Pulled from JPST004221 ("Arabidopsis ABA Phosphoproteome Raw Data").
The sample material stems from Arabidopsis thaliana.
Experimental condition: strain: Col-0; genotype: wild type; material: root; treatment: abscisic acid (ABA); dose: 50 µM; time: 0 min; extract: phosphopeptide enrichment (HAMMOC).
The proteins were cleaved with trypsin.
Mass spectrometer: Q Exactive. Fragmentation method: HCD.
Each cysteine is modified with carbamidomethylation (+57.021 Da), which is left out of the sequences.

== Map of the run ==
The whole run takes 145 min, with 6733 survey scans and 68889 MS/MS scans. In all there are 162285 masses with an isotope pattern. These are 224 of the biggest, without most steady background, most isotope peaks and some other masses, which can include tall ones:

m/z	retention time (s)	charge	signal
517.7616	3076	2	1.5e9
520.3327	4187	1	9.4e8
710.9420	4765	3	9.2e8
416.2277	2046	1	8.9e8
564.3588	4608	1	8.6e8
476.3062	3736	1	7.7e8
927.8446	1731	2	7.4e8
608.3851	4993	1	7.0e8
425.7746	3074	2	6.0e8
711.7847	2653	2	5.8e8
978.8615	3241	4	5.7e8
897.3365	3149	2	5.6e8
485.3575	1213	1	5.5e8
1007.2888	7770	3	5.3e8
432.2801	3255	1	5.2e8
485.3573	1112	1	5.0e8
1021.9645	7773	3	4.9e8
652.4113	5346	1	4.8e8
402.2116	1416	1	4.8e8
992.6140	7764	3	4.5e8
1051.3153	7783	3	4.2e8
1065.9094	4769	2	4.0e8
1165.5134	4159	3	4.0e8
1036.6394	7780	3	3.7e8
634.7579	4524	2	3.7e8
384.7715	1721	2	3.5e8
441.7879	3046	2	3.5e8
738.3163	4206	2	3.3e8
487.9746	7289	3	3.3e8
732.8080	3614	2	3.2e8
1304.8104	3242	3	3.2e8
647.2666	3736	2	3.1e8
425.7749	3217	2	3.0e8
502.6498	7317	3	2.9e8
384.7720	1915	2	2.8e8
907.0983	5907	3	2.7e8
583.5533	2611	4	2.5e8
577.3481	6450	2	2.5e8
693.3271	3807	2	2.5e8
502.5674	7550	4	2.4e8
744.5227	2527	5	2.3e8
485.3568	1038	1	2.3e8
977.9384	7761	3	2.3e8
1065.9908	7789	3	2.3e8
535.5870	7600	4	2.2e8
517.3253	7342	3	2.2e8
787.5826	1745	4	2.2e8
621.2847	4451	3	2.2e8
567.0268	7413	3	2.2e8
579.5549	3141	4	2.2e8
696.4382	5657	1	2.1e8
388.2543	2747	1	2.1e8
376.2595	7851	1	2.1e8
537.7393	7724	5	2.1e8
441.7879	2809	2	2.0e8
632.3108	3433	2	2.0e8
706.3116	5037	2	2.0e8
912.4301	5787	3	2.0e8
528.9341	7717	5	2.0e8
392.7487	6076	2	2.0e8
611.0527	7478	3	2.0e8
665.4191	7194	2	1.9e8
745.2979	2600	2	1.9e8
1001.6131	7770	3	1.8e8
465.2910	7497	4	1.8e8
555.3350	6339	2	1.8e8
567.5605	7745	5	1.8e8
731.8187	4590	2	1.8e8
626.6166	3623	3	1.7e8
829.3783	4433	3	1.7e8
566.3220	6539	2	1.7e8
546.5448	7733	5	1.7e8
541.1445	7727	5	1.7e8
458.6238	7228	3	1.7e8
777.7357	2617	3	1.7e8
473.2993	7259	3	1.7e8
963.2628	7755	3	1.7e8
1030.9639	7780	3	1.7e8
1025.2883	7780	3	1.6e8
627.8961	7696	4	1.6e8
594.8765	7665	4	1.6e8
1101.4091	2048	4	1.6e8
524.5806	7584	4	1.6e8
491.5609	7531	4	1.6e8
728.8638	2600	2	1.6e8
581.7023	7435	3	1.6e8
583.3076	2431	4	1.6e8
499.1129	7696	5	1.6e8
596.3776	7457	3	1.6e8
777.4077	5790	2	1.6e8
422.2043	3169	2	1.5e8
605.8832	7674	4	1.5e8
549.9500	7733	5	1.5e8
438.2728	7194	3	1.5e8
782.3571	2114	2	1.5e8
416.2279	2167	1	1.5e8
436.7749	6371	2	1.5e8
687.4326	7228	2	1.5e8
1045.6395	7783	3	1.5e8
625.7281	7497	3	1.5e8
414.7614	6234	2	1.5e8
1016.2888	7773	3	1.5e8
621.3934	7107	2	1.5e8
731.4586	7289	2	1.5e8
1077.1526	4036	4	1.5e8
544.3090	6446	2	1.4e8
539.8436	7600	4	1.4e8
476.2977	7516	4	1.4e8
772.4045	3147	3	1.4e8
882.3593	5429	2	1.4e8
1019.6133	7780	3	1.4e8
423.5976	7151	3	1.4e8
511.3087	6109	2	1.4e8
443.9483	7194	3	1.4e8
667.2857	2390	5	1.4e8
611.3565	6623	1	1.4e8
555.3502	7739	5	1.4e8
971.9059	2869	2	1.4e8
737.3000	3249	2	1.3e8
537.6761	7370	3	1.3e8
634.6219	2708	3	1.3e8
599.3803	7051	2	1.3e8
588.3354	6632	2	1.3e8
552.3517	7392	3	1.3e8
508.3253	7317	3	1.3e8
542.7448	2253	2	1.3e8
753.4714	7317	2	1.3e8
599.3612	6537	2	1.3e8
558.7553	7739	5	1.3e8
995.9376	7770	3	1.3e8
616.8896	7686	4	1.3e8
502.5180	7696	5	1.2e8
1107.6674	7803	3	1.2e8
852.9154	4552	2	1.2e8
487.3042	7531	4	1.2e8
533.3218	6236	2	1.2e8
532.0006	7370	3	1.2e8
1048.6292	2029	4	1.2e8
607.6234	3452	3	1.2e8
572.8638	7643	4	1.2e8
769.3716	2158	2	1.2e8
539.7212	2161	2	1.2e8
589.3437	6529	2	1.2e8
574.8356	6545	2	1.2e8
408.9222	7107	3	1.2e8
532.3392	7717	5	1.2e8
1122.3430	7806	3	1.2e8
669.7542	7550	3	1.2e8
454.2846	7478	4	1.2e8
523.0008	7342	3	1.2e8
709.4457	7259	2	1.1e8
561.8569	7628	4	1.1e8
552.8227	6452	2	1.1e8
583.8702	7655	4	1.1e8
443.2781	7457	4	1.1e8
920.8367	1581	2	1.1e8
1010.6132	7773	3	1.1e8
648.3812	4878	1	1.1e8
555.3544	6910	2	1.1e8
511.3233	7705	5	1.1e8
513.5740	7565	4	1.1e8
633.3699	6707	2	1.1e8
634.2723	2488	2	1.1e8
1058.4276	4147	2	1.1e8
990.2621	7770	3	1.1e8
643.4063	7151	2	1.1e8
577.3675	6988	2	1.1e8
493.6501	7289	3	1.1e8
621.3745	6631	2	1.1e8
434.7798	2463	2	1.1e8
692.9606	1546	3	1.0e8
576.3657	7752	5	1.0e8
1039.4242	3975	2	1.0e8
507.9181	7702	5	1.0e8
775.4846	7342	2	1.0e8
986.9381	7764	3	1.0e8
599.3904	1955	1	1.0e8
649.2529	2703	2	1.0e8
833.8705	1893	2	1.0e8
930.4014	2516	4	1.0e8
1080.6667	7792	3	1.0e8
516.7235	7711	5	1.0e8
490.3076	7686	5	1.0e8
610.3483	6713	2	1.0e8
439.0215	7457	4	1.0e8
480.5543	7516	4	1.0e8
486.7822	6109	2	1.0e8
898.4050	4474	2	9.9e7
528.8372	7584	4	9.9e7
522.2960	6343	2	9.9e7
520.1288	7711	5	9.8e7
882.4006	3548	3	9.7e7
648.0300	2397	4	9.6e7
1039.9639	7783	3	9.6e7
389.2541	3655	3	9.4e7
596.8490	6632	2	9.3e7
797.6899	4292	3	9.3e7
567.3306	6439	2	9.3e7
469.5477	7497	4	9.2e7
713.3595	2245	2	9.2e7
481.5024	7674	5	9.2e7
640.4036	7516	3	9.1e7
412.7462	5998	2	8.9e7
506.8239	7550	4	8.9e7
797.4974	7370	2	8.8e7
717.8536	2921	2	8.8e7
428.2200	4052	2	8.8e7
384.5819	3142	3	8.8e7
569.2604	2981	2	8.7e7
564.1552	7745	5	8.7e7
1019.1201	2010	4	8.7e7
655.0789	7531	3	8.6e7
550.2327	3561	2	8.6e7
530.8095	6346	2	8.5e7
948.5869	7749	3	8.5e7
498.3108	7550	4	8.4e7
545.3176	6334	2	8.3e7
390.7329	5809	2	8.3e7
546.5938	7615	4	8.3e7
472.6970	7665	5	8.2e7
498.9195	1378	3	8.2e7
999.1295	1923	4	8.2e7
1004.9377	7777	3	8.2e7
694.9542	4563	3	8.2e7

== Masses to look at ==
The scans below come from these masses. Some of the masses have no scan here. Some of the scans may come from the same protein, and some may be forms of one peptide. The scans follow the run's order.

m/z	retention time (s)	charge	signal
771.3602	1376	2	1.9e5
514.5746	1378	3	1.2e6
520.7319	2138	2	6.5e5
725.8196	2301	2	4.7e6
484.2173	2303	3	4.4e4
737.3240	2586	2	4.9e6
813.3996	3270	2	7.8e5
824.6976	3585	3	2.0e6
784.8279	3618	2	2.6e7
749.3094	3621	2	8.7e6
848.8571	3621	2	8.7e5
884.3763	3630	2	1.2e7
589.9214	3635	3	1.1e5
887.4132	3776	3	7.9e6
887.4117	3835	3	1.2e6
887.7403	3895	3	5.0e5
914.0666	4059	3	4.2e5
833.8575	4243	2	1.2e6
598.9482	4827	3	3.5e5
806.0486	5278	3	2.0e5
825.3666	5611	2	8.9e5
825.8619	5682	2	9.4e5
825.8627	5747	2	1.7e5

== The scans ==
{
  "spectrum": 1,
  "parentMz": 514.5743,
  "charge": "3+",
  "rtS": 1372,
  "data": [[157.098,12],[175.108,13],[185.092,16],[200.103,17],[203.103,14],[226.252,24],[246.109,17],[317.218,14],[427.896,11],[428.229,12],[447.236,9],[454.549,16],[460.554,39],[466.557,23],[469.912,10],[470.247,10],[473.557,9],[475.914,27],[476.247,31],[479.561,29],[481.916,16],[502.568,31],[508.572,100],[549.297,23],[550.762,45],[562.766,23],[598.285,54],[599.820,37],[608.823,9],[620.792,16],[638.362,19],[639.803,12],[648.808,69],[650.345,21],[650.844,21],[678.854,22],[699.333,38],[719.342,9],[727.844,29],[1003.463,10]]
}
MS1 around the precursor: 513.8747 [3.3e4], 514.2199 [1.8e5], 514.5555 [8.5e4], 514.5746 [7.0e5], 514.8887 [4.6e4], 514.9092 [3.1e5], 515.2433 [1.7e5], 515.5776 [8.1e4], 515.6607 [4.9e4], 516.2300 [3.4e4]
Fragment ions:
y3: 317.22
y6: 638.36
y9^2: 562.77
y10^2: 598.29
y11^2: 648.81
y12^2: 699.33
y12^3: 466.56
y13^2: 727.84
b3: 246.11
y10-H3PO4^2: 549.30
y11-H3PO4^2: 599.82
y11-H2O^2: 639.80
y12-H3PO4^2: 650.35
y13-H3PO4^2: 678.85
b7-H2O: 719.34
prec-H3PO4^3: 481.92
prec-H2O^3: 508.57
int. PS-CO: 157.10
int. TT-CO: 175.11
int. PS: 185.09
int. TT: 203.10
y12-H3PO4^2 M+1: 650.84
Proposed sequence: SGTTAYRS[Phospho]PSHGLK
Assignment confidence: very high, 98%

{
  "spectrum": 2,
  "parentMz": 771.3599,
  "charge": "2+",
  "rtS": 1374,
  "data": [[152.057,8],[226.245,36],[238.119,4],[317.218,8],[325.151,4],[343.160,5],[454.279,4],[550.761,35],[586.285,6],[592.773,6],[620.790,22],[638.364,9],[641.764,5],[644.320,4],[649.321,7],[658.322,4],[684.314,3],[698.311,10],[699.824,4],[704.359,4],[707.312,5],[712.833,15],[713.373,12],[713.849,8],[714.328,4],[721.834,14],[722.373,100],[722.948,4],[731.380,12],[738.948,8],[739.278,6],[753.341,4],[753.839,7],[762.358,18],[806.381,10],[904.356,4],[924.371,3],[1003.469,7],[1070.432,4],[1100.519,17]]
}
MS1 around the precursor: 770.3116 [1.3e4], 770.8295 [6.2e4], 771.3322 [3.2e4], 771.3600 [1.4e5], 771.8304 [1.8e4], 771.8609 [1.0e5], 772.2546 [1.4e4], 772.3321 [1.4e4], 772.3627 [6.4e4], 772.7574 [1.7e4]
Fragment ions:
y3: 317.22
y4: 454.28
y6: 638.36
b8: 904.36
b12^2: 641.76
b13^2: 698.31
b8-H3PO4: 806.38
b10-H2O: 1070.43
b12-H3PO4^2: 592.77
b13-H3PO4^2: 649.32
prec-H3PO4^2: 722.37
prec-H2O^2: 762.36
Proposed sequence: SGTTAYRS[Phospho]PSHGLK
Assignment confidence: low, 60%
Also possible: S[Phospho]GTTAYRSPSHGLK [very low, 15%]; SGTT[Phospho]AYRSPSHGLK [very low, 5%]; SGT[Phospho]TAYRSPSHGLK [very low, 5%]
These differ only in where the modification sits.

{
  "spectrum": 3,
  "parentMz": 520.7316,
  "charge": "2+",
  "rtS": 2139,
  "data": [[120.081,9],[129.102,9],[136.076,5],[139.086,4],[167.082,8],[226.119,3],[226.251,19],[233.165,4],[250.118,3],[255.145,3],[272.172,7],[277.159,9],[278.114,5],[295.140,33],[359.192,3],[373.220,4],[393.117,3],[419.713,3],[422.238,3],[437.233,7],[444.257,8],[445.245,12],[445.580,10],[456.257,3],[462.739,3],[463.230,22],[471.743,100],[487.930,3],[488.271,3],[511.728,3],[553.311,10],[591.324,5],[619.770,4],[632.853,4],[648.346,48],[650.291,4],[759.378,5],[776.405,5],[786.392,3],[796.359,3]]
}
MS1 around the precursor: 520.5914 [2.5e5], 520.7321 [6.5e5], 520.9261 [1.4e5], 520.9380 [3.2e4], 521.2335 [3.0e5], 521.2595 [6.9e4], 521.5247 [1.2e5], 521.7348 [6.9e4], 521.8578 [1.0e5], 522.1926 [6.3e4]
Fragment ions:
y2: 272.17
y3: 373.22
y4: 444.26
y5: 591.32
y6: 648.35
y7: 776.41
y8^2: 437.23
b3: 393.12
y2-NH3: 255.15
y7-NH3: 759.38
b2-H3PO4: 167.08
b3-H3PO4: 295.14
prec-H3PO4^2: 471.74
prec-H2O^2: 511.73
int. PQ: 226.12
Imm-F: 120.08
Proposed sequence: S[Phospho]PQGFATPR
Assignment confidence: very high, 99%

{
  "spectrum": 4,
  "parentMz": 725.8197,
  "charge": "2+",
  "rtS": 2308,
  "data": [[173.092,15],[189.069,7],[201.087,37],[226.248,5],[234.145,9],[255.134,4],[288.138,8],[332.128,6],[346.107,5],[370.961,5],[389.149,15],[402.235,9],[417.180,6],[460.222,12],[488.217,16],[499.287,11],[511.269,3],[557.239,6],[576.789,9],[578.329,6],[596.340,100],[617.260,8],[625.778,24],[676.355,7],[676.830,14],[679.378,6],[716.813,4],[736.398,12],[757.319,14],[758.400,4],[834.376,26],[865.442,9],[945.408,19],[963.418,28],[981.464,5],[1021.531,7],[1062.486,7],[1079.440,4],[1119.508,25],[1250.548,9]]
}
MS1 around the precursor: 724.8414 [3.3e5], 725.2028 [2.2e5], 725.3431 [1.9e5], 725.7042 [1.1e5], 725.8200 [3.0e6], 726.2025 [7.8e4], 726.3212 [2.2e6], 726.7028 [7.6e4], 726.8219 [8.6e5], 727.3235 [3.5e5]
Fragment ions:
y2: 234.15
y4: 402.24
y5: 499.29
y6: 596.34
y8: 834.38
y9: 963.42
y10: 1062.49
y11: 1119.51
y12: 1250.55
y12^2: 625.78
b2: 201.09
b3: 332.13
b4: 389.15
b5: 488.22
b6: 617.26
y6-H2O: 578.33
y7-H3PO4: 679.38
y8-H3PO4: 736.40
y9-H3PO4: 865.44
y9-H2O: 945.41
y11-H3PO4: 1021.53
y11-H3PO4^2: 511.27
y12-H3PO4^2: 576.79
b8-H3PO4: 757.32
a2: 173.09
a5: 460.22
prec-H3PO4^2: 676.83
prec-H2O^2: 716.81
int. MG: 189.07
int. MGV: 288.14
int. EMGV: 417.18
Proposed sequence: AEMGVEGT[Phospho]PPPASK
Assignment confidence: very high, 99%

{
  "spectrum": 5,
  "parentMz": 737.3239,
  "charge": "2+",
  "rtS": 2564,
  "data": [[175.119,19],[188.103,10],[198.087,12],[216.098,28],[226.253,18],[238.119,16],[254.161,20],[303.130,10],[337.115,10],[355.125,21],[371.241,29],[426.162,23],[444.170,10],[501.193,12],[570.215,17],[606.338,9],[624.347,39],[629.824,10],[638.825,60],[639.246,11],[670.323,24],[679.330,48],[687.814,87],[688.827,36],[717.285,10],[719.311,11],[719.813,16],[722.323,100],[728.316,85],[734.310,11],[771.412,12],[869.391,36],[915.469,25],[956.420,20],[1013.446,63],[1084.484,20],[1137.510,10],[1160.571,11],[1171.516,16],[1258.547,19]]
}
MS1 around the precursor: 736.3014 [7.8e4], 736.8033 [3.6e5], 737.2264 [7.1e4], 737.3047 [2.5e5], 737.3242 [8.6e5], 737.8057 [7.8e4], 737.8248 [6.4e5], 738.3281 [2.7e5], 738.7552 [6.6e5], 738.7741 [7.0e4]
Fragment ions:
y1: 175.12
y3: 371.24
y6: 722.32
y7: 869.39
y8: 956.42
y9: 1013.45
y10: 1084.48
y11: 1171.52
y12: 1258.55
b2: 216.10
b3: 303.13
y6-H3PO4: 624.35
y7-H3PO4: 771.41
y9-H3PO4: 915.47
y12-H3PO4: 1160.57
b2-H2O: 198.09
b5-NH3: 444.17
b6-NH3: 501.19
b8-H2O: 734.31
a2: 188.10
prec-H2O^2: 728.32
Proposed sequence: QSSSAGSFPSS[Phospho]PVR
Assignment confidence: high, 85%
Also possible: QSSSAGSFPS[Phospho]SPVR [very low, 15%]
These differ only in where the modification sits.

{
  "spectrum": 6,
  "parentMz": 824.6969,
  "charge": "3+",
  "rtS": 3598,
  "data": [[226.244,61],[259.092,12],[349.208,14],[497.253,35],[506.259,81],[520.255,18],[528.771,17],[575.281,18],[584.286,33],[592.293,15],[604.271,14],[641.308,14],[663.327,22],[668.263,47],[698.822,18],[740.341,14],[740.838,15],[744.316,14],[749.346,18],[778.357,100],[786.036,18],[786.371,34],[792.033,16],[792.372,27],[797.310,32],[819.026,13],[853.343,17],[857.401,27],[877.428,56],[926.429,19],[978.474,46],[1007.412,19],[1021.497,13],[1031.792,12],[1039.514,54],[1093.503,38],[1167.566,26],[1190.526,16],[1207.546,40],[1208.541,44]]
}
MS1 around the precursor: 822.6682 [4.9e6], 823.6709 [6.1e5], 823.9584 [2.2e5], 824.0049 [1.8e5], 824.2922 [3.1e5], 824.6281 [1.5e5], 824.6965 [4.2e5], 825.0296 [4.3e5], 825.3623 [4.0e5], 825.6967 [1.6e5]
Fragment ions:
y3: 349.21
y5: 592.29
y6: 663.33
y7: 778.36
y8: 877.43
y9: 978.47
y10: 1093.50
y11: 1207.55
y11^2: 604.27
b2: 259.09
b6: 744.32
b7: 857.40
y11-NH3: 1190.53
b8-H3PO4: 926.43
b9-H3PO4: 1039.51
b9-H3PO4^2: 520.26
b10-H3PO4: 1167.57
b10-H3PO4^2: 584.29
b11-H3PO4^2: 641.31
b12-H3PO4^2: 698.82
b13-H3PO4^2: 749.35
prec-H3PO4^3: 792.03
prec-NH3^3: 819.03
prec-H3PO4^3 M+1: 792.37
y11 M+1: 1208.54
Proposed sequence: EEVRDDIS[Phospho]LQNDTVDANETTK
Assignment confidence: very high, 99%

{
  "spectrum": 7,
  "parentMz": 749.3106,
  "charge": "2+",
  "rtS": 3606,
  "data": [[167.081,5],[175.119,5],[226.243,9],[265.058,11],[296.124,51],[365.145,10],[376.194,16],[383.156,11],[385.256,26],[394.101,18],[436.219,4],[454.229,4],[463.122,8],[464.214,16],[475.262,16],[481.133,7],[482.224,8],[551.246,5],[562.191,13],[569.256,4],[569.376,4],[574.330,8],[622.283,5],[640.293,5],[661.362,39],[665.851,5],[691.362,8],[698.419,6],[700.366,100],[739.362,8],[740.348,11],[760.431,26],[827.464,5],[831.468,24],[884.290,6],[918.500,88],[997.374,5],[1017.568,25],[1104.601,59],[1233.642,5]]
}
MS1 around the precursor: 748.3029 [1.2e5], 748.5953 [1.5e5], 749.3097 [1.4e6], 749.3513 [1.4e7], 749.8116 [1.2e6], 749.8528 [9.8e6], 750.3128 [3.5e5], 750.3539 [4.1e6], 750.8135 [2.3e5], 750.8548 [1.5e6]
Fragment ions:
y1: 175.12
y3: 385.26
y5: 569.38
y6: 698.42
y7: 827.46
Proposed sequence: S[Phospho]SDGDEEEAIPLR
Assignment confidence: moderate, 70%
Also possible: SS[Phospho]DGDEEEAIPLR [very low, 20%]
These differ only in where the modification sits.

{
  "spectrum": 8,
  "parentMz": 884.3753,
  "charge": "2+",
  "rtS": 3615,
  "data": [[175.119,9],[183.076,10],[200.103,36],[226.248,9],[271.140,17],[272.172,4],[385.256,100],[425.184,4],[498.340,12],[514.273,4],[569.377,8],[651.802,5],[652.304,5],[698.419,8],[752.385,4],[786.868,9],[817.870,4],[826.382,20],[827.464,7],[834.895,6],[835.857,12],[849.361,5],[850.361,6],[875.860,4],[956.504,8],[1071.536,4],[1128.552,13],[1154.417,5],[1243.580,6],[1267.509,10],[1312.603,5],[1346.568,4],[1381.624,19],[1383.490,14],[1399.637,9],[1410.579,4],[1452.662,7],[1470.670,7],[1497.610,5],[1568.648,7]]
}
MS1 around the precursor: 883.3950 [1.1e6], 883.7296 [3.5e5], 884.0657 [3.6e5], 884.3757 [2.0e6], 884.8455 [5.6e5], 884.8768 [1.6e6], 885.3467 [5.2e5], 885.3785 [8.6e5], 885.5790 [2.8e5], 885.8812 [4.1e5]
Fragment ions:
y1: 175.12
y3: 385.26
y4: 498.34
y5: 569.38
y6: 698.42
y7: 827.46
y8: 956.50
y9: 1071.54
y10: 1128.55
y11: 1243.58
y12: 1410.58
y13: 1497.61
y14: 1568.65
b2: 200.10
b3: 271.14
b13: 1383.49
y12-H3PO4: 1312.60
y13-H3PO4: 1399.64
y14-H3PO4: 1470.67
b2-NH3: 183.08
prec-NH3^2: 875.86
Proposed sequence: AQASS[Phospho]DGDEEEAIPLR
Assignment confidence: very high, 98%

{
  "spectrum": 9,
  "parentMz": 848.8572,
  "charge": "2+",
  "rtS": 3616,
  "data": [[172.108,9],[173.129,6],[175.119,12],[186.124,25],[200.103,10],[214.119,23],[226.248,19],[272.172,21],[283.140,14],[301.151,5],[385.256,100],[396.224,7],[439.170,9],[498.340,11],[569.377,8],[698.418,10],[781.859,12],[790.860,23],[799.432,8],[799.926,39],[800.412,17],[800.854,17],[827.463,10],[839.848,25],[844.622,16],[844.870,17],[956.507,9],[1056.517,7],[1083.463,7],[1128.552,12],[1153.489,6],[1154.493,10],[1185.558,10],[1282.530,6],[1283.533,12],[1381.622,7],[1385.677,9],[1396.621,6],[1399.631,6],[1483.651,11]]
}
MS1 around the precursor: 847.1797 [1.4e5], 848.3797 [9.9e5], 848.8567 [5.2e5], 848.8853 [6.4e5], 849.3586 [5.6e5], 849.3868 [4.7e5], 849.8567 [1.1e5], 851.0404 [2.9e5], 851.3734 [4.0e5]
Compared with scan 8, the neutral mass is about 71.04 Da lighter. Shared peaks include that scan's y1, y3, y4, y5, y6, y7, y8 and y10. Moved by the same mass: scan 8's b3 to 200.10 (b2 here).
Fragment ions:
y1: 175.12
y3: 385.26
y4: 498.34
y5: 569.38
y6: 698.42
y7: 827.46
y8: 956.51
y10: 1128.55
b2: 200.10
y13-H3PO4: 1399.63
a2: 172.11
prec-H2O^2: 839.85
Proposed sequence: QASS[Phospho]DGDEEEAIPLR
Assignment confidence: low, 60%
Also possible: QAS[Phospho]SDGDEEEAIPLR [very low, 35%]
These differ only in where the modification sits.

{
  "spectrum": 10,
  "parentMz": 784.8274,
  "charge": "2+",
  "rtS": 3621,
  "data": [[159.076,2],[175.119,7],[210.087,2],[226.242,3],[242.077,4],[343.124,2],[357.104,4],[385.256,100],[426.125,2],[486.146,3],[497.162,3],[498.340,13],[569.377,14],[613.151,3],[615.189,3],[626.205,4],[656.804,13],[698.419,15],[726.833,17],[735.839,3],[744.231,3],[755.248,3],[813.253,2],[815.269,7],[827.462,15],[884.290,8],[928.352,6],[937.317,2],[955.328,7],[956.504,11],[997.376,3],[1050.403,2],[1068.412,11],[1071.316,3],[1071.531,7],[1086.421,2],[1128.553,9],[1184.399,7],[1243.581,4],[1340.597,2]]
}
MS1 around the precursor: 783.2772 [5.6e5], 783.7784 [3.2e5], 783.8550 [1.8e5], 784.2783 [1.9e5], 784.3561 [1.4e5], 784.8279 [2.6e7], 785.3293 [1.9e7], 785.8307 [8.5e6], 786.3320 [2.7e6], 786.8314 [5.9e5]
Compared with scan 8, the neutral mass is about 199.10 Da lighter. The peaks in common include that scan's y4, y5, y6, y7, y8, y9, y10 and y11. Shifted by that mass: scan 8's b13 to 1184.40 (b11 here).
Fragment ions:
y1: 175.12
y3: 385.26
y4: 498.34
y5: 569.38
y6: 698.42
y7: 827.46
y8: 956.50
y9: 1071.53
y10: 1128.55
y11: 1243.58
b2: 159.08
b6: 613.15
b10: 1071.32
b11: 1184.40
y12-H3PO4^2: 656.80
b4-H3PO4: 343.12
b11-H3PO4: 1086.42
prec-H3PO4^2: 735.84
Proposed sequence: ASS[Phospho]DGDEEEAIPLR
Assignment confidence: very high, 98%

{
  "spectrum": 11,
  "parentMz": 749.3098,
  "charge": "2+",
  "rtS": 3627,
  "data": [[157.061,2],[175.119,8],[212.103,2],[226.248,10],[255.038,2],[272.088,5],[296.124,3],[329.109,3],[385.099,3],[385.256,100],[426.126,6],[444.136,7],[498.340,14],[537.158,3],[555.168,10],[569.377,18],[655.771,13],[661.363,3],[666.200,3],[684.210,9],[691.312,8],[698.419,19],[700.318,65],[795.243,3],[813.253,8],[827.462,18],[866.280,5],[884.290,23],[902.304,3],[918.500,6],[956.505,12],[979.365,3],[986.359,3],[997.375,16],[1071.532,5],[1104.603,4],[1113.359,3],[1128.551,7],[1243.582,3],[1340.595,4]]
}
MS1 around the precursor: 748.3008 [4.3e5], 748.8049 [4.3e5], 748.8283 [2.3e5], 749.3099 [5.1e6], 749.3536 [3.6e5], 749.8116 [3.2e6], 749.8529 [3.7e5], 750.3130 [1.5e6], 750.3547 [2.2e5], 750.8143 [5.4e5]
Compared with scan 10, this peptide measures about 71.04 Da lighter. Recurring here: that scan's y4, y5, y6, y7, y8, y9, y10 and y11. Moved by the same mass: scan 10's b11 to 1113.36 (b10 here).
Fragment ions:
y1: 175.12
y3: 385.26
y4: 498.34
y5: 569.38
y6: 698.42
y7: 827.46
y8: 956.51
y9: 1071.53
y10: 1128.55
y11: 1243.58
b2: 255.04
b10: 1113.36
b2-H3PO4: 157.06
b3-H3PO4: 272.09
b4-H3PO4: 329.11
b5-H3PO4: 444.14
b9-H3PO4: 902.30
prec-H3PO4^2: 700.32
Proposed sequence: SS[Phospho]DGDEEEAIPLR
Assignment confidence: low, 55%
Also possible: S[Phospho]SDGDEEEAIPLR [low, 40%]
These differ only in where the modification sits.

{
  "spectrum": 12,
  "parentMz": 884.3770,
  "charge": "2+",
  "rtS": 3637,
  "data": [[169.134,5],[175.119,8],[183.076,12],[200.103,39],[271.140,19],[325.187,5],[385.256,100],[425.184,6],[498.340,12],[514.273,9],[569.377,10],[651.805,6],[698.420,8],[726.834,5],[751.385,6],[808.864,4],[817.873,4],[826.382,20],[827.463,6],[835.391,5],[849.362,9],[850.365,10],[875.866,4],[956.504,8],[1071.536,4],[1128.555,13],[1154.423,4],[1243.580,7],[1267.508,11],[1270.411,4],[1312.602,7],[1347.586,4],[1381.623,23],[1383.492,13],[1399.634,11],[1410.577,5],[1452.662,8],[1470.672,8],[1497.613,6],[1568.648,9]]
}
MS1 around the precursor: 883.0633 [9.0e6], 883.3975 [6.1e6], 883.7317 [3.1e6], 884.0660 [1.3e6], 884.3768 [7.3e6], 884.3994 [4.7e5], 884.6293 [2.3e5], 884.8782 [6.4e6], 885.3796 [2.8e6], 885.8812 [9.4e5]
Same precursor as scan 8 and at about the same time. Shared peaks include scan 8's y7, y8, y9, y10, y11, y12, y13 and y14.
Fragment ions:
y1: 175.12
y3: 385.26
y4: 498.34
y5: 569.38
y6: 698.42
y7: 827.46
y8: 956.50
y9: 1071.54
y10: 1128.56
y11: 1243.58
y12: 1410.58
y13: 1497.61
y14: 1568.65
b2: 200.10
b3: 271.14
b12: 1270.41
b13: 1383.49
y12-H3PO4: 1312.60
y13-H3PO4: 1399.63
y14-H3PO4: 1470.67
b2-NH3: 183.08
prec-H3PO4^2: 835.39
prec-NH3^2: 875.87
Proposed sequence: AQASS[Phospho]DGDEEEAIPLR
Assignment confidence: very high, 98%

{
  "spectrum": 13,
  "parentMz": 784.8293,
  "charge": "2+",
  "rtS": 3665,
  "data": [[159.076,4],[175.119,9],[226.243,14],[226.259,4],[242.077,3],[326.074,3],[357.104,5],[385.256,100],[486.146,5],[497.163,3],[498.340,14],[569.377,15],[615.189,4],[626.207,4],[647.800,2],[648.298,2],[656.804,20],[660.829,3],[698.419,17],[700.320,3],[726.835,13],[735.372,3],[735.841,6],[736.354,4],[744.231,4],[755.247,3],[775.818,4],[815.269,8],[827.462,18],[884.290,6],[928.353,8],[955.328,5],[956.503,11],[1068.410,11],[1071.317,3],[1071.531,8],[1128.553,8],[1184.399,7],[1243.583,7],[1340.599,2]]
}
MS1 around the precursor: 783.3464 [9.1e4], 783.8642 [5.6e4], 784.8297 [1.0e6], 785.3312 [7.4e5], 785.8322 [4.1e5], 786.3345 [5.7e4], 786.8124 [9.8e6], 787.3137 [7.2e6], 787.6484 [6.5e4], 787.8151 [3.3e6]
The same precursor as scan 10. Shared peaks include scan 10's y4, y5, y6, y7, y8, y9, y10 and y11.
Fragment ions:
y1: 175.12
y3: 385.26
y4: 498.34
y5: 569.38
y6: 698.42
y7: 827.46
y8: 956.50
y9: 1071.53
y10: 1128.55
y11: 1243.58
b2: 159.08
b3: 326.07
b10: 1071.32
b11: 1184.40
y12-H3PO4^2: 656.80
y13-H3PO4^2: 700.32
prec-H3PO4^2: 735.84
prec-H2O^2: 775.82
Proposed sequence: ASS[Phospho]DGDEEEAIPLR
Assignment confidence: very high, 98%

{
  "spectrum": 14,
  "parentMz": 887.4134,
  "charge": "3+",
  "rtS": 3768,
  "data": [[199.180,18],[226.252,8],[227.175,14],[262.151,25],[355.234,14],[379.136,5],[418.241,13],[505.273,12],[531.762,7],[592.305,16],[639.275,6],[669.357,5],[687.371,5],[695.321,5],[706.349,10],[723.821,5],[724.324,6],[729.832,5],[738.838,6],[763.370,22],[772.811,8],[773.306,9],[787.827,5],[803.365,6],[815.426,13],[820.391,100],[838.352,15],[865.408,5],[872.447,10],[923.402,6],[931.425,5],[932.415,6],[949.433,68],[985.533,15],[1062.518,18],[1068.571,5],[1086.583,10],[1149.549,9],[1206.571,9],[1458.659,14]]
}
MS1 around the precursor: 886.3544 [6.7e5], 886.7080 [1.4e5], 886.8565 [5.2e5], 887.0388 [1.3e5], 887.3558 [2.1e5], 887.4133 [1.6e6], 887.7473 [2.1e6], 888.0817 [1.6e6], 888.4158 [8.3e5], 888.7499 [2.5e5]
Fragment ions:
y2: 262.15
y4: 418.24
y5: 505.27
y6: 592.31
y7: 706.35
y8: 763.37
y9: 820.39
y10: 949.43
y11: 1062.52
y11^2: 531.76
y12: 1149.55
y13: 1206.57
y17^2: 787.83
y18^2: 838.35
y20^2: 923.40
b2: 227.18
b3: 355.23
b7: 687.37
b8: 815.43
b9: 872.45
b10: 985.53
b11: 1086.58
y9-NH3: 803.37
y10-H2O: 931.43
y10-NH3: 932.42
y16-H3PO4^2: 695.32
y17-H3PO4^2: 738.84
b7-H2O: 669.36
b11-H2O: 1068.57
a2: 199.18
Proposed sequence: ILQSSSAQGLTSS[Phospho]GGGSLEGGNSSGVSR
Assignment confidence: high, 90%
Also possible: ILQSSSAQGLTS[Phospho]SGGGSLEGGNSSGVSR [very low, 5%]
These differ only in where the modification sits.

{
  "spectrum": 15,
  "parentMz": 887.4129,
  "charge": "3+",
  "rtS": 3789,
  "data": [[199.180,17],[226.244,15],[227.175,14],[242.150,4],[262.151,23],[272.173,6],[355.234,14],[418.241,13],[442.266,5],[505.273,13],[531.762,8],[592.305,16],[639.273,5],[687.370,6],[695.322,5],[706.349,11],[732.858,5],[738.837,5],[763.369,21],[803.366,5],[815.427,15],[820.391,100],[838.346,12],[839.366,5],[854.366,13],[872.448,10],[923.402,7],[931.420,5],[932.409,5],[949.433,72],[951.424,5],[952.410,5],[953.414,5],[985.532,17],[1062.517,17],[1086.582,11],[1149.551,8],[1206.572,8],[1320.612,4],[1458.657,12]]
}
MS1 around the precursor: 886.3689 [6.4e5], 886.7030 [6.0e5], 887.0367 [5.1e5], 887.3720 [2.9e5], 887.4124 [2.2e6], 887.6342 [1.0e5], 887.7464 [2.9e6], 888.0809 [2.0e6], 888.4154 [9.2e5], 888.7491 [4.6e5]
The same precursor as scan 14 and at about the same time. Recurring here: scan 14's y9, y10, y11, y11^2, y12, y13, y18^2 and y20^2.
Fragment ions:
y2: 262.15
y4: 418.24
y5: 505.27
y6: 592.31
y7: 706.35
y8: 763.37
y9: 820.39
y10: 949.43
y11: 1062.52
y11^2: 531.76
y12: 1149.55
y13: 1206.57
y15: 1320.61
y18^2: 838.35
y20^2: 923.40
b2: 227.18
b3: 355.23
b4: 442.27
b7: 687.37
b8: 815.43
b9: 872.45
b10: 985.53
b11: 1086.58
y9-NH3: 803.37
y10-H2O: 931.42
y10-NH3: 932.41
y16-H3PO4^2: 695.32
y17-H3PO4^2: 738.84
a2: 199.18
int. LQ: 242.15
Proposed sequence: ILQSSSAQGLTSS[Phospho]GGGSLEGGNSSGVSR
Assignment confidence: high, 85%
Also possible: ILQSSSAQGLTS[Phospho]SGGGSLEGGNSSGVSR [very low, 10%]
These differ only in where the modification sits.

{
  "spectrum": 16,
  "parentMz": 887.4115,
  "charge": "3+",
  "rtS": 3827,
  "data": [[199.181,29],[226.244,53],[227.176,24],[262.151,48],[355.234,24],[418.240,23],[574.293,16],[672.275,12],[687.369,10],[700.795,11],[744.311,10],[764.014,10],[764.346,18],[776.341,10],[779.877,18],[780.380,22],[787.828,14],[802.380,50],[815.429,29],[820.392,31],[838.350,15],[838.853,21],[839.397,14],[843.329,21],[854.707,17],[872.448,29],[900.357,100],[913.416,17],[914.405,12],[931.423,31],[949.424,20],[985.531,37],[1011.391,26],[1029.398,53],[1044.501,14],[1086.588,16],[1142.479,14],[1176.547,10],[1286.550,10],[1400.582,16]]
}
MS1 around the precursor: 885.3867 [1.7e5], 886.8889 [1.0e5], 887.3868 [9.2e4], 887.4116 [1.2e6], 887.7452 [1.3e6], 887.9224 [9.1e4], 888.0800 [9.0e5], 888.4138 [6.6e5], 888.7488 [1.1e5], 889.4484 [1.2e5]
The same precursor as scan 15. A modification may sit on another residue here, which would move the fragments between the two sites. Shared peaks include that scan's b7, b8, b9, b10, b11, y2, y4 and y18^2.
Fragment ions:
y2: 262.15
y4: 418.24
y6: 672.28
y8: 843.33
y9: 900.36
y10: 1029.40
y11: 1142.48
y13: 1286.55
y15: 1400.58
y15^2: 700.80
y16^2: 744.31
y17^2: 787.83
y18^2: 838.35
b2: 227.18
b3: 355.23
b7: 687.37
b8: 815.43
b9: 872.45
b10: 985.53
b11: 1086.59
y6-H3PO4: 574.29
y9-H3PO4: 802.38
y10-H3PO4: 931.42
y10-H2O: 1011.39
y11-H3PO4: 1044.50
y20-H2O^2: 914.41
a2: 199.18
y18^2 M+1: 838.85
Proposed sequence: ILQSSSAQGLTSSGGGSLEGGNSS[Phospho]GVSR
Assignment confidence: moderate, 65%
Also possible: ILQSSSAQGLTSSGGGSLEGGNS[Phospho]SGVSR [very low, 35%]
These differ only in where the modification sits.

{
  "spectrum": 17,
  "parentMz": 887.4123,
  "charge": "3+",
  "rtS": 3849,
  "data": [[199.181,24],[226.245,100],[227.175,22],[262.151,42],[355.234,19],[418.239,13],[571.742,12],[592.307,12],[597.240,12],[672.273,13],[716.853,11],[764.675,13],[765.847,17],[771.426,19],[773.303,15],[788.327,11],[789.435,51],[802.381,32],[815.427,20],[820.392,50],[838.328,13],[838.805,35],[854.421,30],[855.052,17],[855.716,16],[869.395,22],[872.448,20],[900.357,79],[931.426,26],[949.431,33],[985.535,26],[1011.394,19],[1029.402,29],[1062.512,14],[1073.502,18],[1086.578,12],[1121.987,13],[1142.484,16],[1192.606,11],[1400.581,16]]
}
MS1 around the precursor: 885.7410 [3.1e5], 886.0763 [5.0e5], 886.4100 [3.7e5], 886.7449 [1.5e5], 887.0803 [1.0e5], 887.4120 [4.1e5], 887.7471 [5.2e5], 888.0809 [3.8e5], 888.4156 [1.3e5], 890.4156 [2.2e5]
Same precursor as scan 15. A modification may sit on another residue here, which would move the fragments between the two sites. The peaks in common include that scan's b2, b3, b8, b9, b10, b11, y2 and y4.
Fragment ions:
y2: 262.15
y4: 418.24
y6: 672.27
y9: 900.36
y10: 1029.40
y11: 1142.48
y11^2: 571.74
y15: 1400.58
b2: 227.18
b3: 355.23
b8: 815.43
b9: 872.45
b10: 985.54
b11: 1086.58
y9-H3PO4: 802.38
y10-H3PO4: 931.43
y10-H2O: 1011.39
a2: 199.18
Proposed sequence: ILQSSSAQGLTSSGGGSLEGGNSS[Phospho]GVSR
Assignment confidence: low, 55%
Also possible: ILQSSSAQGLTSSGGGSLEGGNS[Phospho]SGVSR [very low, 35%]
These differ only in where the modification sits.

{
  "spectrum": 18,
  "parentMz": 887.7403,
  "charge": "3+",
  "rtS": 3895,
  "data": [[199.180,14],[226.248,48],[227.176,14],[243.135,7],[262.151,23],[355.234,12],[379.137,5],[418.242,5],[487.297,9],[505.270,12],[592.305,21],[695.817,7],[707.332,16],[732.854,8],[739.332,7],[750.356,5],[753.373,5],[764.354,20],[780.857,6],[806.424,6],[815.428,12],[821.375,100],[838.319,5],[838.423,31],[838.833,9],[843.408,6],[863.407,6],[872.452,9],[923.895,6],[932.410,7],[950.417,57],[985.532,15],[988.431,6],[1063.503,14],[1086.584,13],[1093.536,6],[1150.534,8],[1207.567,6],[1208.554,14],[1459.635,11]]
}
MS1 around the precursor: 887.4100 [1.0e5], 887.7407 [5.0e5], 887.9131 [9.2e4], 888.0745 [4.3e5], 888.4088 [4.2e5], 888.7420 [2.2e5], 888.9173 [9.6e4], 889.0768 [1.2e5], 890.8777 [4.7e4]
Compared with scan 14, this peptide measures about 0.98 Da heavier. The peaks in common include scan 14's b8, b9, b10, b11, y2, y4, y5 and y6. Moved by the same mass: that scan's y7 to 707.33, y8 to 764.35, y9 to 821.38, y10 to 950.42, y11 to 1063.50.
Fragment ions:
y2: 262.15
y4: 418.24
y5: 505.27
y6: 592.31
y7: 707.33
y8: 764.35
y9: 821.38
y10: 950.42
y11: 1063.50
y12: 1150.53
y13: 1207.57
y20^2: 923.90
b2: 227.18
b3: 355.23
b8: 815.43
b9: 872.45
b10: 985.53
b11: 1086.58
y10-H2O: 932.41
y16-H2O^2: 695.82
y17-H3PO4^2: 739.33
a2: 199.18
int. LE: 243.14
Proposed sequence: ILQSSSAQGLTS[Phospho]SGGGSLEGGN[Deamidated]SSGVSR
Assignment confidence: high, 90%

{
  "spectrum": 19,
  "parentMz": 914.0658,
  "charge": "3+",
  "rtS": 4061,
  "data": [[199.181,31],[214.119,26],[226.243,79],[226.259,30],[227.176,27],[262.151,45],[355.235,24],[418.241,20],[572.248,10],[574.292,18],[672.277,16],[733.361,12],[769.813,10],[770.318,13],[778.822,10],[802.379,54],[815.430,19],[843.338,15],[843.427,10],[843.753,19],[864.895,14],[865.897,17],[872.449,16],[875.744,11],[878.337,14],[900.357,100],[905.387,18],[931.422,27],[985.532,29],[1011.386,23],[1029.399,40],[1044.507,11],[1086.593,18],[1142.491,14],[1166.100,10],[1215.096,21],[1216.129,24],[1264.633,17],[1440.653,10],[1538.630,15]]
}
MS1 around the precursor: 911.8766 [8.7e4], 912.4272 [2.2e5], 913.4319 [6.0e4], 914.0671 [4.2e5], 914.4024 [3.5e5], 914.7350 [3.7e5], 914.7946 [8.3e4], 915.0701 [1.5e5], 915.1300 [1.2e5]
Fragment ions:
y2: 262.15
y4: 418.24
y6: 672.28
y8: 843.34
y9: 900.36
y10: 1029.40
y11: 1142.49
y18^2: 878.34
b2: 227.18
b3: 355.24
b8: 815.43
b9: 872.45
b10: 985.53
b11: 1086.59
y6-H3PO4: 574.29
y9-H3PO4: 802.38
y10-H3PO4: 931.42
y10-H2O: 1011.39
y11-H3PO4: 1044.51
y17-H3PO4^2: 778.82
a2: 199.18
Proposed sequence: ILQSSSAQGLTSS[Phospho]GGGSLEGGNSS[Phospho]GVSR
Assignment confidence: very low, 30%
Also possible: ILQSSSAQGLTS[Phospho]SGGGSLEGGNSS[Phospho]GVSR [very low, 25%]; ILQSSSAQGLTSS[Phospho]GGGSLEGGNS[Phospho]SGVSR [very low, 15%]; ILQSSSAQGLTS[Phospho]SGGGSLEGGNS[Phospho]SGVSR [very low, 10%]; anything else [very low, 20%]
These differ only in where the modification sits.

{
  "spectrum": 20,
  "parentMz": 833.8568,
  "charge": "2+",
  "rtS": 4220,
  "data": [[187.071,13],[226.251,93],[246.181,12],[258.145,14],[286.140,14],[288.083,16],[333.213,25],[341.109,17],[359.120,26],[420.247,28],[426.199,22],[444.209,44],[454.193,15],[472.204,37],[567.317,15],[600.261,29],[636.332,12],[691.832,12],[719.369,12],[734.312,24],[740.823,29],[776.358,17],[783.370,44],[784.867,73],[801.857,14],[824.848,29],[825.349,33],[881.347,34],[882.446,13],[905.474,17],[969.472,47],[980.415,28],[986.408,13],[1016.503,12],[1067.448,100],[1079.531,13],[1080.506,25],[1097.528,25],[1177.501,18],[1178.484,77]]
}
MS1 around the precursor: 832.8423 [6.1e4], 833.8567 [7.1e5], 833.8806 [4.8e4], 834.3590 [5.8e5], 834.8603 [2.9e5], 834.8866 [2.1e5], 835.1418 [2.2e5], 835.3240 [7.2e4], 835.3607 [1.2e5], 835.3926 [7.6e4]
Fragment ions:
y2: 246.18
y3: 333.21
y4: 420.25
y5: 567.32
y6: 734.31
y7: 881.35
y8: 980.42
y9: 1067.45
y13^2: 740.82
b2: 187.07
b4: 359.12
b5: 472.20
b6: 600.26
y6-H3PO4: 636.33
y7-H3PO4: 783.37
y8-H3PO4: 882.45
y9-H3PO4: 969.47
y10-H3PO4: 1097.53
y10-H2O: 1177.50
y10-NH3: 1178.48
y13-H3PO4^2: 691.83
b4-H2O: 341.11
b5-H2O: 454.19
a5: 444.21
prec-H3PO4^2: 784.87
prec-CH4SO^2: 801.86
prec-H2O^2: 824.85
prec-NH3^2: 825.35
int. DGI: 286.14
int. DDG: 288.08
Proposed sequence: ADDGIQSVM[Oxidation]S[Phospho]FSSVK
Assignment confidence: high, 95%

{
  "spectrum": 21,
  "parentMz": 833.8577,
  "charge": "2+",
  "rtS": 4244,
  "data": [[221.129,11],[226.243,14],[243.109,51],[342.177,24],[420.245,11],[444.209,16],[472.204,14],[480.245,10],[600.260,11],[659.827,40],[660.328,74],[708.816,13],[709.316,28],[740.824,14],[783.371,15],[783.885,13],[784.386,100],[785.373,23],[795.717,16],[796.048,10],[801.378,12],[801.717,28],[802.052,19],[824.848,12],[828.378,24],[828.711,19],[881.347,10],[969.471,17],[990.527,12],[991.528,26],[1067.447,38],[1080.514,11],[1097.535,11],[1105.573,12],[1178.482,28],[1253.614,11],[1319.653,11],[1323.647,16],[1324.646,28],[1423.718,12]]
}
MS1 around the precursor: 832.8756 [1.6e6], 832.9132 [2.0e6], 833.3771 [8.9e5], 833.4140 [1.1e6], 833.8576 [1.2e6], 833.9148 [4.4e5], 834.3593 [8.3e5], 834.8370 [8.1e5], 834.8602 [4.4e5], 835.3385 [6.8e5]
Same precursor as scan 20 and at about the same time. Shared peaks include that scan's b5, b6, y4, y7, y9 and y13^2.
Fragment ions:
y4: 420.25
y7: 881.35
y9: 1067.45
y13^2: 740.82
b5: 472.20
b6: 600.26
y7-H3PO4: 783.37
y9-H3PO4: 969.47
y10-H3PO4: 1097.54
y10-NH3: 1178.48
a5: 444.21
prec-H2O^2: 824.85
Proposed sequence: ADDGIQSVM[Oxidation]S[Phospho]FSSVK
Assignment confidence: moderate, 75%
Also possible: ADDGIQSVM[Oxidation]SFSS[Phospho]VK [very low, 10%]; anything else [very low, 15%]
These differ only in where the modification sits.

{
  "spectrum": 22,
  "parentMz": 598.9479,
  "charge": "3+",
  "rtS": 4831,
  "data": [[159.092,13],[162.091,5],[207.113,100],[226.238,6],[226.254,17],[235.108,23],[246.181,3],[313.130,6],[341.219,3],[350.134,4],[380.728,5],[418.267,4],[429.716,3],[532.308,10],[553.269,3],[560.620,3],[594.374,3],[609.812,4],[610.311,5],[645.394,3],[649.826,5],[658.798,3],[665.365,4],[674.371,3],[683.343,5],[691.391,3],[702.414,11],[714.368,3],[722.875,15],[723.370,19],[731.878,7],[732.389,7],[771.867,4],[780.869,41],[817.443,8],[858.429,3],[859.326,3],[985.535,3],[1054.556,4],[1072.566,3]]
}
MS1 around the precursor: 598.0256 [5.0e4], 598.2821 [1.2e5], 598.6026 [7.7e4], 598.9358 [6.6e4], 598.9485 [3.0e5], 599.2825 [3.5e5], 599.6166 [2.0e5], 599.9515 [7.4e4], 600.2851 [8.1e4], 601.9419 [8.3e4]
Fragment ions:
y2: 246.18
y4: 418.27
y5: 532.31
y6: 645.39
y7: 702.41
y8: 817.44
y12^2: 649.83
y14^2: 780.87
b2: 235.11
b3: 350.13
y10-H3PO4: 985.54
y11-H3PO4: 1072.57
y13-H3PO4^2: 674.37
y14-H3PO4^2: 731.88
y14-H2O^2: 771.87
a2: 207.11
Proposed sequence: SFDFKSS[Phospho]VDGLNTAVK
Assignment confidence: moderate, 70%
Also possible: SFDFKS[Phospho]SVDGLNTAVK [very low, 30%]
These differ only in where the modification sits.

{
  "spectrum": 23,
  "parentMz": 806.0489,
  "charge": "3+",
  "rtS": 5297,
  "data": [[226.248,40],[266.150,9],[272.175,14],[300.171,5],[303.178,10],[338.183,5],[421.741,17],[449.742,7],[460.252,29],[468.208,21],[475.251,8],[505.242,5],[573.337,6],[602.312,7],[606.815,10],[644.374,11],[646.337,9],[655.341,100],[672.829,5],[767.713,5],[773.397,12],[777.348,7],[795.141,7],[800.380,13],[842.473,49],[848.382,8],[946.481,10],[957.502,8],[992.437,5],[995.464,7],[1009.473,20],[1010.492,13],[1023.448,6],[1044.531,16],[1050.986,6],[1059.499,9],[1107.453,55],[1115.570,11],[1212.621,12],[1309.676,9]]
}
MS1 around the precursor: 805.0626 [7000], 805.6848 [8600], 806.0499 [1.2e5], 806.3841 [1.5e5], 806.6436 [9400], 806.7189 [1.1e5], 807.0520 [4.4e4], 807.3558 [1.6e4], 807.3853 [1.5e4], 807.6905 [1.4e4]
Fragment ions:
y4: 460.25
y5: 573.34
y6: 644.37
y8: 842.47
y8^2: 421.74
y9: 957.50
y10: 1044.53
y11: 1115.57
y12: 1212.62
y12^2: 606.82
y13: 1309.68
y13^2: 655.34
b3: 338.18
b9: 1107.45
y13-H2O^2: 646.34
b9-H3PO4: 1009.47
b9-H3PO4^2: 505.24
int. PPA: 266.15
int. PPASD: 468.21
Proposed sequence: SLHIS[Phospho]M[Oxidation]NLDPPASDPTALPSTR
Assignment confidence: high, 90%
Also possible: S[Phospho]LHISM[Oxidation]NLDPPASDPTALPSTR [very low, 10%]
These differ only in where the modification sits.

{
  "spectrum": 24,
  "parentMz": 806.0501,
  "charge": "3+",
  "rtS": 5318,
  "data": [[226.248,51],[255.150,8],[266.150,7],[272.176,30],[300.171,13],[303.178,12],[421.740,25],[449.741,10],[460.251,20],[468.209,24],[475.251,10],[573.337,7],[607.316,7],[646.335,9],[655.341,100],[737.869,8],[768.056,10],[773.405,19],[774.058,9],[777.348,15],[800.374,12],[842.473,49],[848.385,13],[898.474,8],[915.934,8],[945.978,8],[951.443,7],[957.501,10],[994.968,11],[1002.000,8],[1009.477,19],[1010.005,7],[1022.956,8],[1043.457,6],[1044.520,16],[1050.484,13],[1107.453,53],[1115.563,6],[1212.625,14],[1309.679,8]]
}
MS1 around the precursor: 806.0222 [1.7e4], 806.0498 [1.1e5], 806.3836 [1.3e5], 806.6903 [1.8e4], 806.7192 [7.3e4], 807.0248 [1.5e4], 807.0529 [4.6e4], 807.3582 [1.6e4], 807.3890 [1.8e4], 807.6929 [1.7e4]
The same precursor as scan 23 and at about the same time. A modification may sit on another residue here, which would move the fragments between the two sites. Shared peaks include scan 23's y5, y8, y8^2, y9, y11, y12, y13 and y13^2.
Fragment ions:
y4: 460.25
y5: 573.34
y8: 842.47
y8^2: 421.74
y9: 957.50
y11: 1115.56
y12: 1212.63
y13: 1309.68
y13^2: 655.34
b9: 1107.45
y13-H2O^2: 646.34
b9-H3PO4: 1009.48
b9-CH4SO: 1043.46
prec-NH3^3: 800.37
int. PPA: 266.15
int. PPASD: 468.21
Proposed sequence: S[Phospho]LHISM[Oxidation]NLDPPASDPTALPSTR
Assignment confidence: low, 55%
Also possible: SLHIS[Phospho]M[Oxidation]NLDPPASDPTALPSTR [very low, 35%]
These differ only in where the modification sits.

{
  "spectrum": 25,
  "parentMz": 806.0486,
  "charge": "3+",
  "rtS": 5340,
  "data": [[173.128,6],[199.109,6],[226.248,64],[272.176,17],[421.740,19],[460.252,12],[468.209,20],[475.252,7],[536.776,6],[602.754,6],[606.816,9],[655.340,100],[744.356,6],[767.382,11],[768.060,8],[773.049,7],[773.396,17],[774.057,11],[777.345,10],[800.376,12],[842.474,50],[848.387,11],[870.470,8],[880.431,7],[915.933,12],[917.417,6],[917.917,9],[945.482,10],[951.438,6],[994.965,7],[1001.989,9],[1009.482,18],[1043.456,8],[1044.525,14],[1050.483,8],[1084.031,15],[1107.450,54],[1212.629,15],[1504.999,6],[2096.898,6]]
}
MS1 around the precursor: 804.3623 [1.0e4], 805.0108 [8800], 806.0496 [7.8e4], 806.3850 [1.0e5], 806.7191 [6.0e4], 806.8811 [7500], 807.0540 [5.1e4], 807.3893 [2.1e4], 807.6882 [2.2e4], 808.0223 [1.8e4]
Fragment ions:
y4: 460.25
y8: 842.47
y8^2: 421.74
y10: 1044.53
y12: 1212.63
y12^2: 606.82
y13^2: 655.34
b9: 1107.45
b10^2: 602.75
b9-H3PO4: 1009.48
b9-CH4SO: 1043.46
prec-H3PO4^3: 773.40
prec-NH3^3: 800.38
int. PT: 199.11
int. PPASD: 468.21
Proposed sequence: S[Phospho]LHISM[Oxidation]NLDPPASDPTALPSTR
Assignment confidence: low, 45%
Also possible: SLHIS[Phospho]M[Oxidation]NLDPPASDPTALPSTR [very low, 10%]; anything else [low, 45%]
These differ only in where the modification sits.

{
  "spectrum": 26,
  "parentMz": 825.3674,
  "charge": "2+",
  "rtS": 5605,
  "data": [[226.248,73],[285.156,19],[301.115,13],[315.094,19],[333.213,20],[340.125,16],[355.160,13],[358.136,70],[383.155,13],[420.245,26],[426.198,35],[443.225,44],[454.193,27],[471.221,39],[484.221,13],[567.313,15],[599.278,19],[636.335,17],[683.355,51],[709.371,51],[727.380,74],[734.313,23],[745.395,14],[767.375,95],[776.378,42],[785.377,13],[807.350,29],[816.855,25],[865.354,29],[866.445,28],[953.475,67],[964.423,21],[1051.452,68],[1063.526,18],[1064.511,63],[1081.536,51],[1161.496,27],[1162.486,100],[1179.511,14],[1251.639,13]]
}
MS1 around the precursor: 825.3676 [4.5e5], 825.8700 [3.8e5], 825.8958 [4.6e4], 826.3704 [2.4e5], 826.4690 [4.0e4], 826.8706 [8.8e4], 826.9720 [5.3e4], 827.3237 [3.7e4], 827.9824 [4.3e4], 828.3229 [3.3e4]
Fragment ions:
y3: 333.21
y4: 420.25
y5: 567.31
y6: 734.31
y7: 865.35
y8: 964.42
y9: 1051.45
y10: 1179.51
b3: 301.12
b4: 358.14
b5: 471.22
b6: 599.28
b8: 785.38
y6-H3PO4: 636.34
y8-H3PO4: 866.45
y9-H3PO4: 953.48
y10-H3PO4: 1081.54
y10-H2O: 1161.50
y10-NH3: 1162.49
y12-H3PO4: 1251.64
b4-H2O: 340.13
b5-NH3: 454.19
b8-H2O: 767.38
a5: 443.23
prec-H3PO4^2: 776.38
prec-NH3^2: 816.86
int. NGI: 285.16
Proposed sequence: ADNGIQSVMS[Phospho]FSSVK
Assignment confidence: very high, 99%

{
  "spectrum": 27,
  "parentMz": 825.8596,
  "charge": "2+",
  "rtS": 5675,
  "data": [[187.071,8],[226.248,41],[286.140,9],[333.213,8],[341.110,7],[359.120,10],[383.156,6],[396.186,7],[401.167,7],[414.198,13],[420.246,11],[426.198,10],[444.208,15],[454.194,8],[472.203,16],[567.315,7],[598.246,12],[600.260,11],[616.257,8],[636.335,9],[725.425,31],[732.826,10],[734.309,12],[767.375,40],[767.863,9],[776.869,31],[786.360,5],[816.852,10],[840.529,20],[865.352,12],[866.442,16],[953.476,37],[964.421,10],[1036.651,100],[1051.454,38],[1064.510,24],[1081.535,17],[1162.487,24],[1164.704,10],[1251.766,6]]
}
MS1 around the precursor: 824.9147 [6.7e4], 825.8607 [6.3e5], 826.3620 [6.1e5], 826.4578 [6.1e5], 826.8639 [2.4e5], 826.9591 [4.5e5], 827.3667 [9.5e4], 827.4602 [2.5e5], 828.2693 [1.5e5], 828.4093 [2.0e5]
Relative to scan 20, this peptide measures about 15.99 Da lighter. Recurring here: that scan's b2, b4, b5, b6, y3, y4, y5 and y6. Moved by the same mass, divided by the ion's charge: that scan's y7 to 865.35, y8 to 964.42, y9 to 1051.45, y13^2 to 732.83.
Fragment ions:
y3: 333.21
y4: 420.25
y5: 567.32
y6: 734.31
y7: 865.35
y8: 964.42
y9: 1051.45
y13^2: 732.83
b2: 187.07
b4: 359.12
b5: 472.20
b6: 600.26
b8: 786.36
y6-H3PO4: 636.34
y7-H3PO4: 767.38
y8-H3PO4: 866.44
y9-H3PO4: 953.48
y10-H3PO4: 1081.54
y10-NH3: 1162.49
b4-H2O: 341.11
b5-H2O: 454.19
a5: 444.21
prec-H3PO4^2: 776.87
prec-H2O^2: 816.85
int. DGI: 286.14
int. DGIQ: 414.20
Proposed sequence: ADDGIQSVMS[Phospho]FSSVK
Assignment confidence: very high, 98%
Likely also present: DSPTSQPVPIVALATR, charge 2, m/z 826.45; its peaks: b4 401.17, b6 616.26, y8 840.53, y10 1036.65, y11 1164.70

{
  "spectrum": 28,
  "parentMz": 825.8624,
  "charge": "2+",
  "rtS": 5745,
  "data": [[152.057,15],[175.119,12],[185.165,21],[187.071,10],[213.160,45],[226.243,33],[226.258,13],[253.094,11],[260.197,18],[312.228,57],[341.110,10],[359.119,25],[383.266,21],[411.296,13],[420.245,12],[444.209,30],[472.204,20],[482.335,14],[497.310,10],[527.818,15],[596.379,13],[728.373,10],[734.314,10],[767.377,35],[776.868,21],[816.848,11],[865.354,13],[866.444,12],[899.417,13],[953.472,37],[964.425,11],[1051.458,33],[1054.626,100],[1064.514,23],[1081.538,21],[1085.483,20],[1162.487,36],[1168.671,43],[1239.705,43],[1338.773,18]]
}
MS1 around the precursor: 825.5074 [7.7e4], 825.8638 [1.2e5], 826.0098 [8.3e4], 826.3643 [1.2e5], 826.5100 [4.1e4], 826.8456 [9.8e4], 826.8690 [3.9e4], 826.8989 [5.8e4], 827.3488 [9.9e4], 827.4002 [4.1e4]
Same precursor as scan 27. The peaks in common include that scan's b2, b4, b5, y4, y6, y7, y8 and y9.
Fragment ions:
y4: 420.25
y6: 734.31
y7: 865.35
y8: 964.43
y9: 1051.46
b2: 187.07
b4: 359.12
b5: 472.20
y7-H3PO4: 767.38
y8-H3PO4: 866.44
y9-H3PO4: 953.47
y10-H3PO4: 1081.54
y10-NH3: 1162.49
b4-H2O: 341.11
a5: 444.21
prec-H3PO4^2: 776.87
prec-H2O^2: 816.85
Proposed sequence: ADDGIQSVMS[Phospho]FSSVK
Assignment confidence: moderate, 80%
Also possible: ADDGIQSVMSFSS[Phospho]VK [very low, 15%]; ADDGIQSVMSFS[Phospho]SVK [very low, 5%]
These differ only in where the modification sits.
Likely also present: VLVVANPANTNALILK, charge 2, m/z 825.51; its peaks: b2 213.16, y2 260.20, b3 312.23, b4 411.30, b5 482.34, b6 596.38, y10 1054.63, y11 1168.67, y12 1239.71, y13 1338.77

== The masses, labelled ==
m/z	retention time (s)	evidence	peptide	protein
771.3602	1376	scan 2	SGTTAYRS[Phospho]PSHGLK (site uncertain)	Uncharacterized protein (A0A654EEG3)
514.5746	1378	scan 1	SGTTAYRS[Phospho]PSHGLK	Uncharacterized protein (A0A654EEG3)
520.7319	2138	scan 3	S[Phospho]PQGFATPR	Uncharacterized protein (A0A654EEG3)
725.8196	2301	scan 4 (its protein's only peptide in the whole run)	AEMGVEGT[Phospho]PPPASK	HSBP (rests on one peptide)
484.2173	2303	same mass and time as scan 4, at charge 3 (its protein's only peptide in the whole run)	AEMGVEGT[Phospho]PPPASK	HSBP (rests on one peptide)
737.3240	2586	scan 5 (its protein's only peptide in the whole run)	QSSSAGSFPSS[Phospho]PVR (site uncertain)	MTM1 (rests on one peptide)
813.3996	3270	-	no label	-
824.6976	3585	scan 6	EEVRDDIS[Phospho]LQNDTVDANETTK	Uncharacterized protein (A0A654EEG3)
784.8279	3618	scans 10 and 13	ASS[Phospho]DGDEEEAIPLR	At5g16150
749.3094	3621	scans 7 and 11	S[Phospho]SDGDEEEAIPLR (site uncertain)	At5g16150
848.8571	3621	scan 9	QASS[Phospho]DGDEEEAIPLR (site uncertain)	At5g16150
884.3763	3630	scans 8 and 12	AQASS[Phospho]DGDEEEAIPLR	At5g16150
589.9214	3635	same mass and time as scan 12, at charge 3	AQASS[Phospho]DGDEEEAIPLR	At5g16150
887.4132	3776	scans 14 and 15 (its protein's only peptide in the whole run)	ILQSSSAQGLTSS[Phospho]GGGSLEGGNSSGVSR (site uncertain)	EXO70A1 (rests on one peptide)
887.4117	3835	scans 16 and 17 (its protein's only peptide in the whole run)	ILQSSSAQGLTSSGGGSLEGGNSS[Phospho]GVSR (site uncertain)	EXO70A1 (rests on one peptide)
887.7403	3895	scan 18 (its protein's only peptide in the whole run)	ILQSSSAQGLTS[Phospho]SGGGSLEGGN[Deamidated]SSGVSR	EXO70A1 (rests on one peptide)
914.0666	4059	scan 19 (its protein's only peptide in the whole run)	ILQSSSAQGLTSS[Phospho]GGGSLEGGNSS[Phospho]GVSR (only a guess)	EXO70A1, if the peptide is right (rests on one peptide)
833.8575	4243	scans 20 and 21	ADDGIQSVM[Oxidation]S[Phospho]FSSVK	At5g16150 (or a close relative)
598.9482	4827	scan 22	SFDFKSS[Phospho]VDGLNTAVK (site uncertain)	Uncharacterized protein (A0A654EEG3)
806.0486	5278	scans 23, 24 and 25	SLHIS[Phospho]M[Oxidation]NLDPPASDPTALPSTR (site uncertain)	Uncharacterized protein (A0A654EEG3)
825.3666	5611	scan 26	ADNGIQSVMS[Phospho]FSSVK	At5g16150
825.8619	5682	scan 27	ADDGIQSVMS[Phospho]FSSVK	At5g16150 (or a close relative)
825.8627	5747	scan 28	ADDGIQSVMS[Phospho]FSSVK (site uncertain)	At5g16150 (or a close relative)

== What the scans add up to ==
- Scans 1, 2, 3, 6, 22, 23 and 24: 5 peptides of Uncharacterized protein (At1g24160, A0A654EEG3). These scans cover residues 232-252, 323-331, 367-388, 412-427 and 459-472 of its 540 residues. Scan 25 may belong here too.
- Scans 7, 8, 9, 10, 11, 12, 13, 20, 21, 26, 27 and 28: 6 peptides of Plastidic glucose transporter 4 (At5g16150, Q56ZZ7). These scans cover residues 61-75 and 81-96 of its 546 residues. 1 of the peptides could also come from a close relative.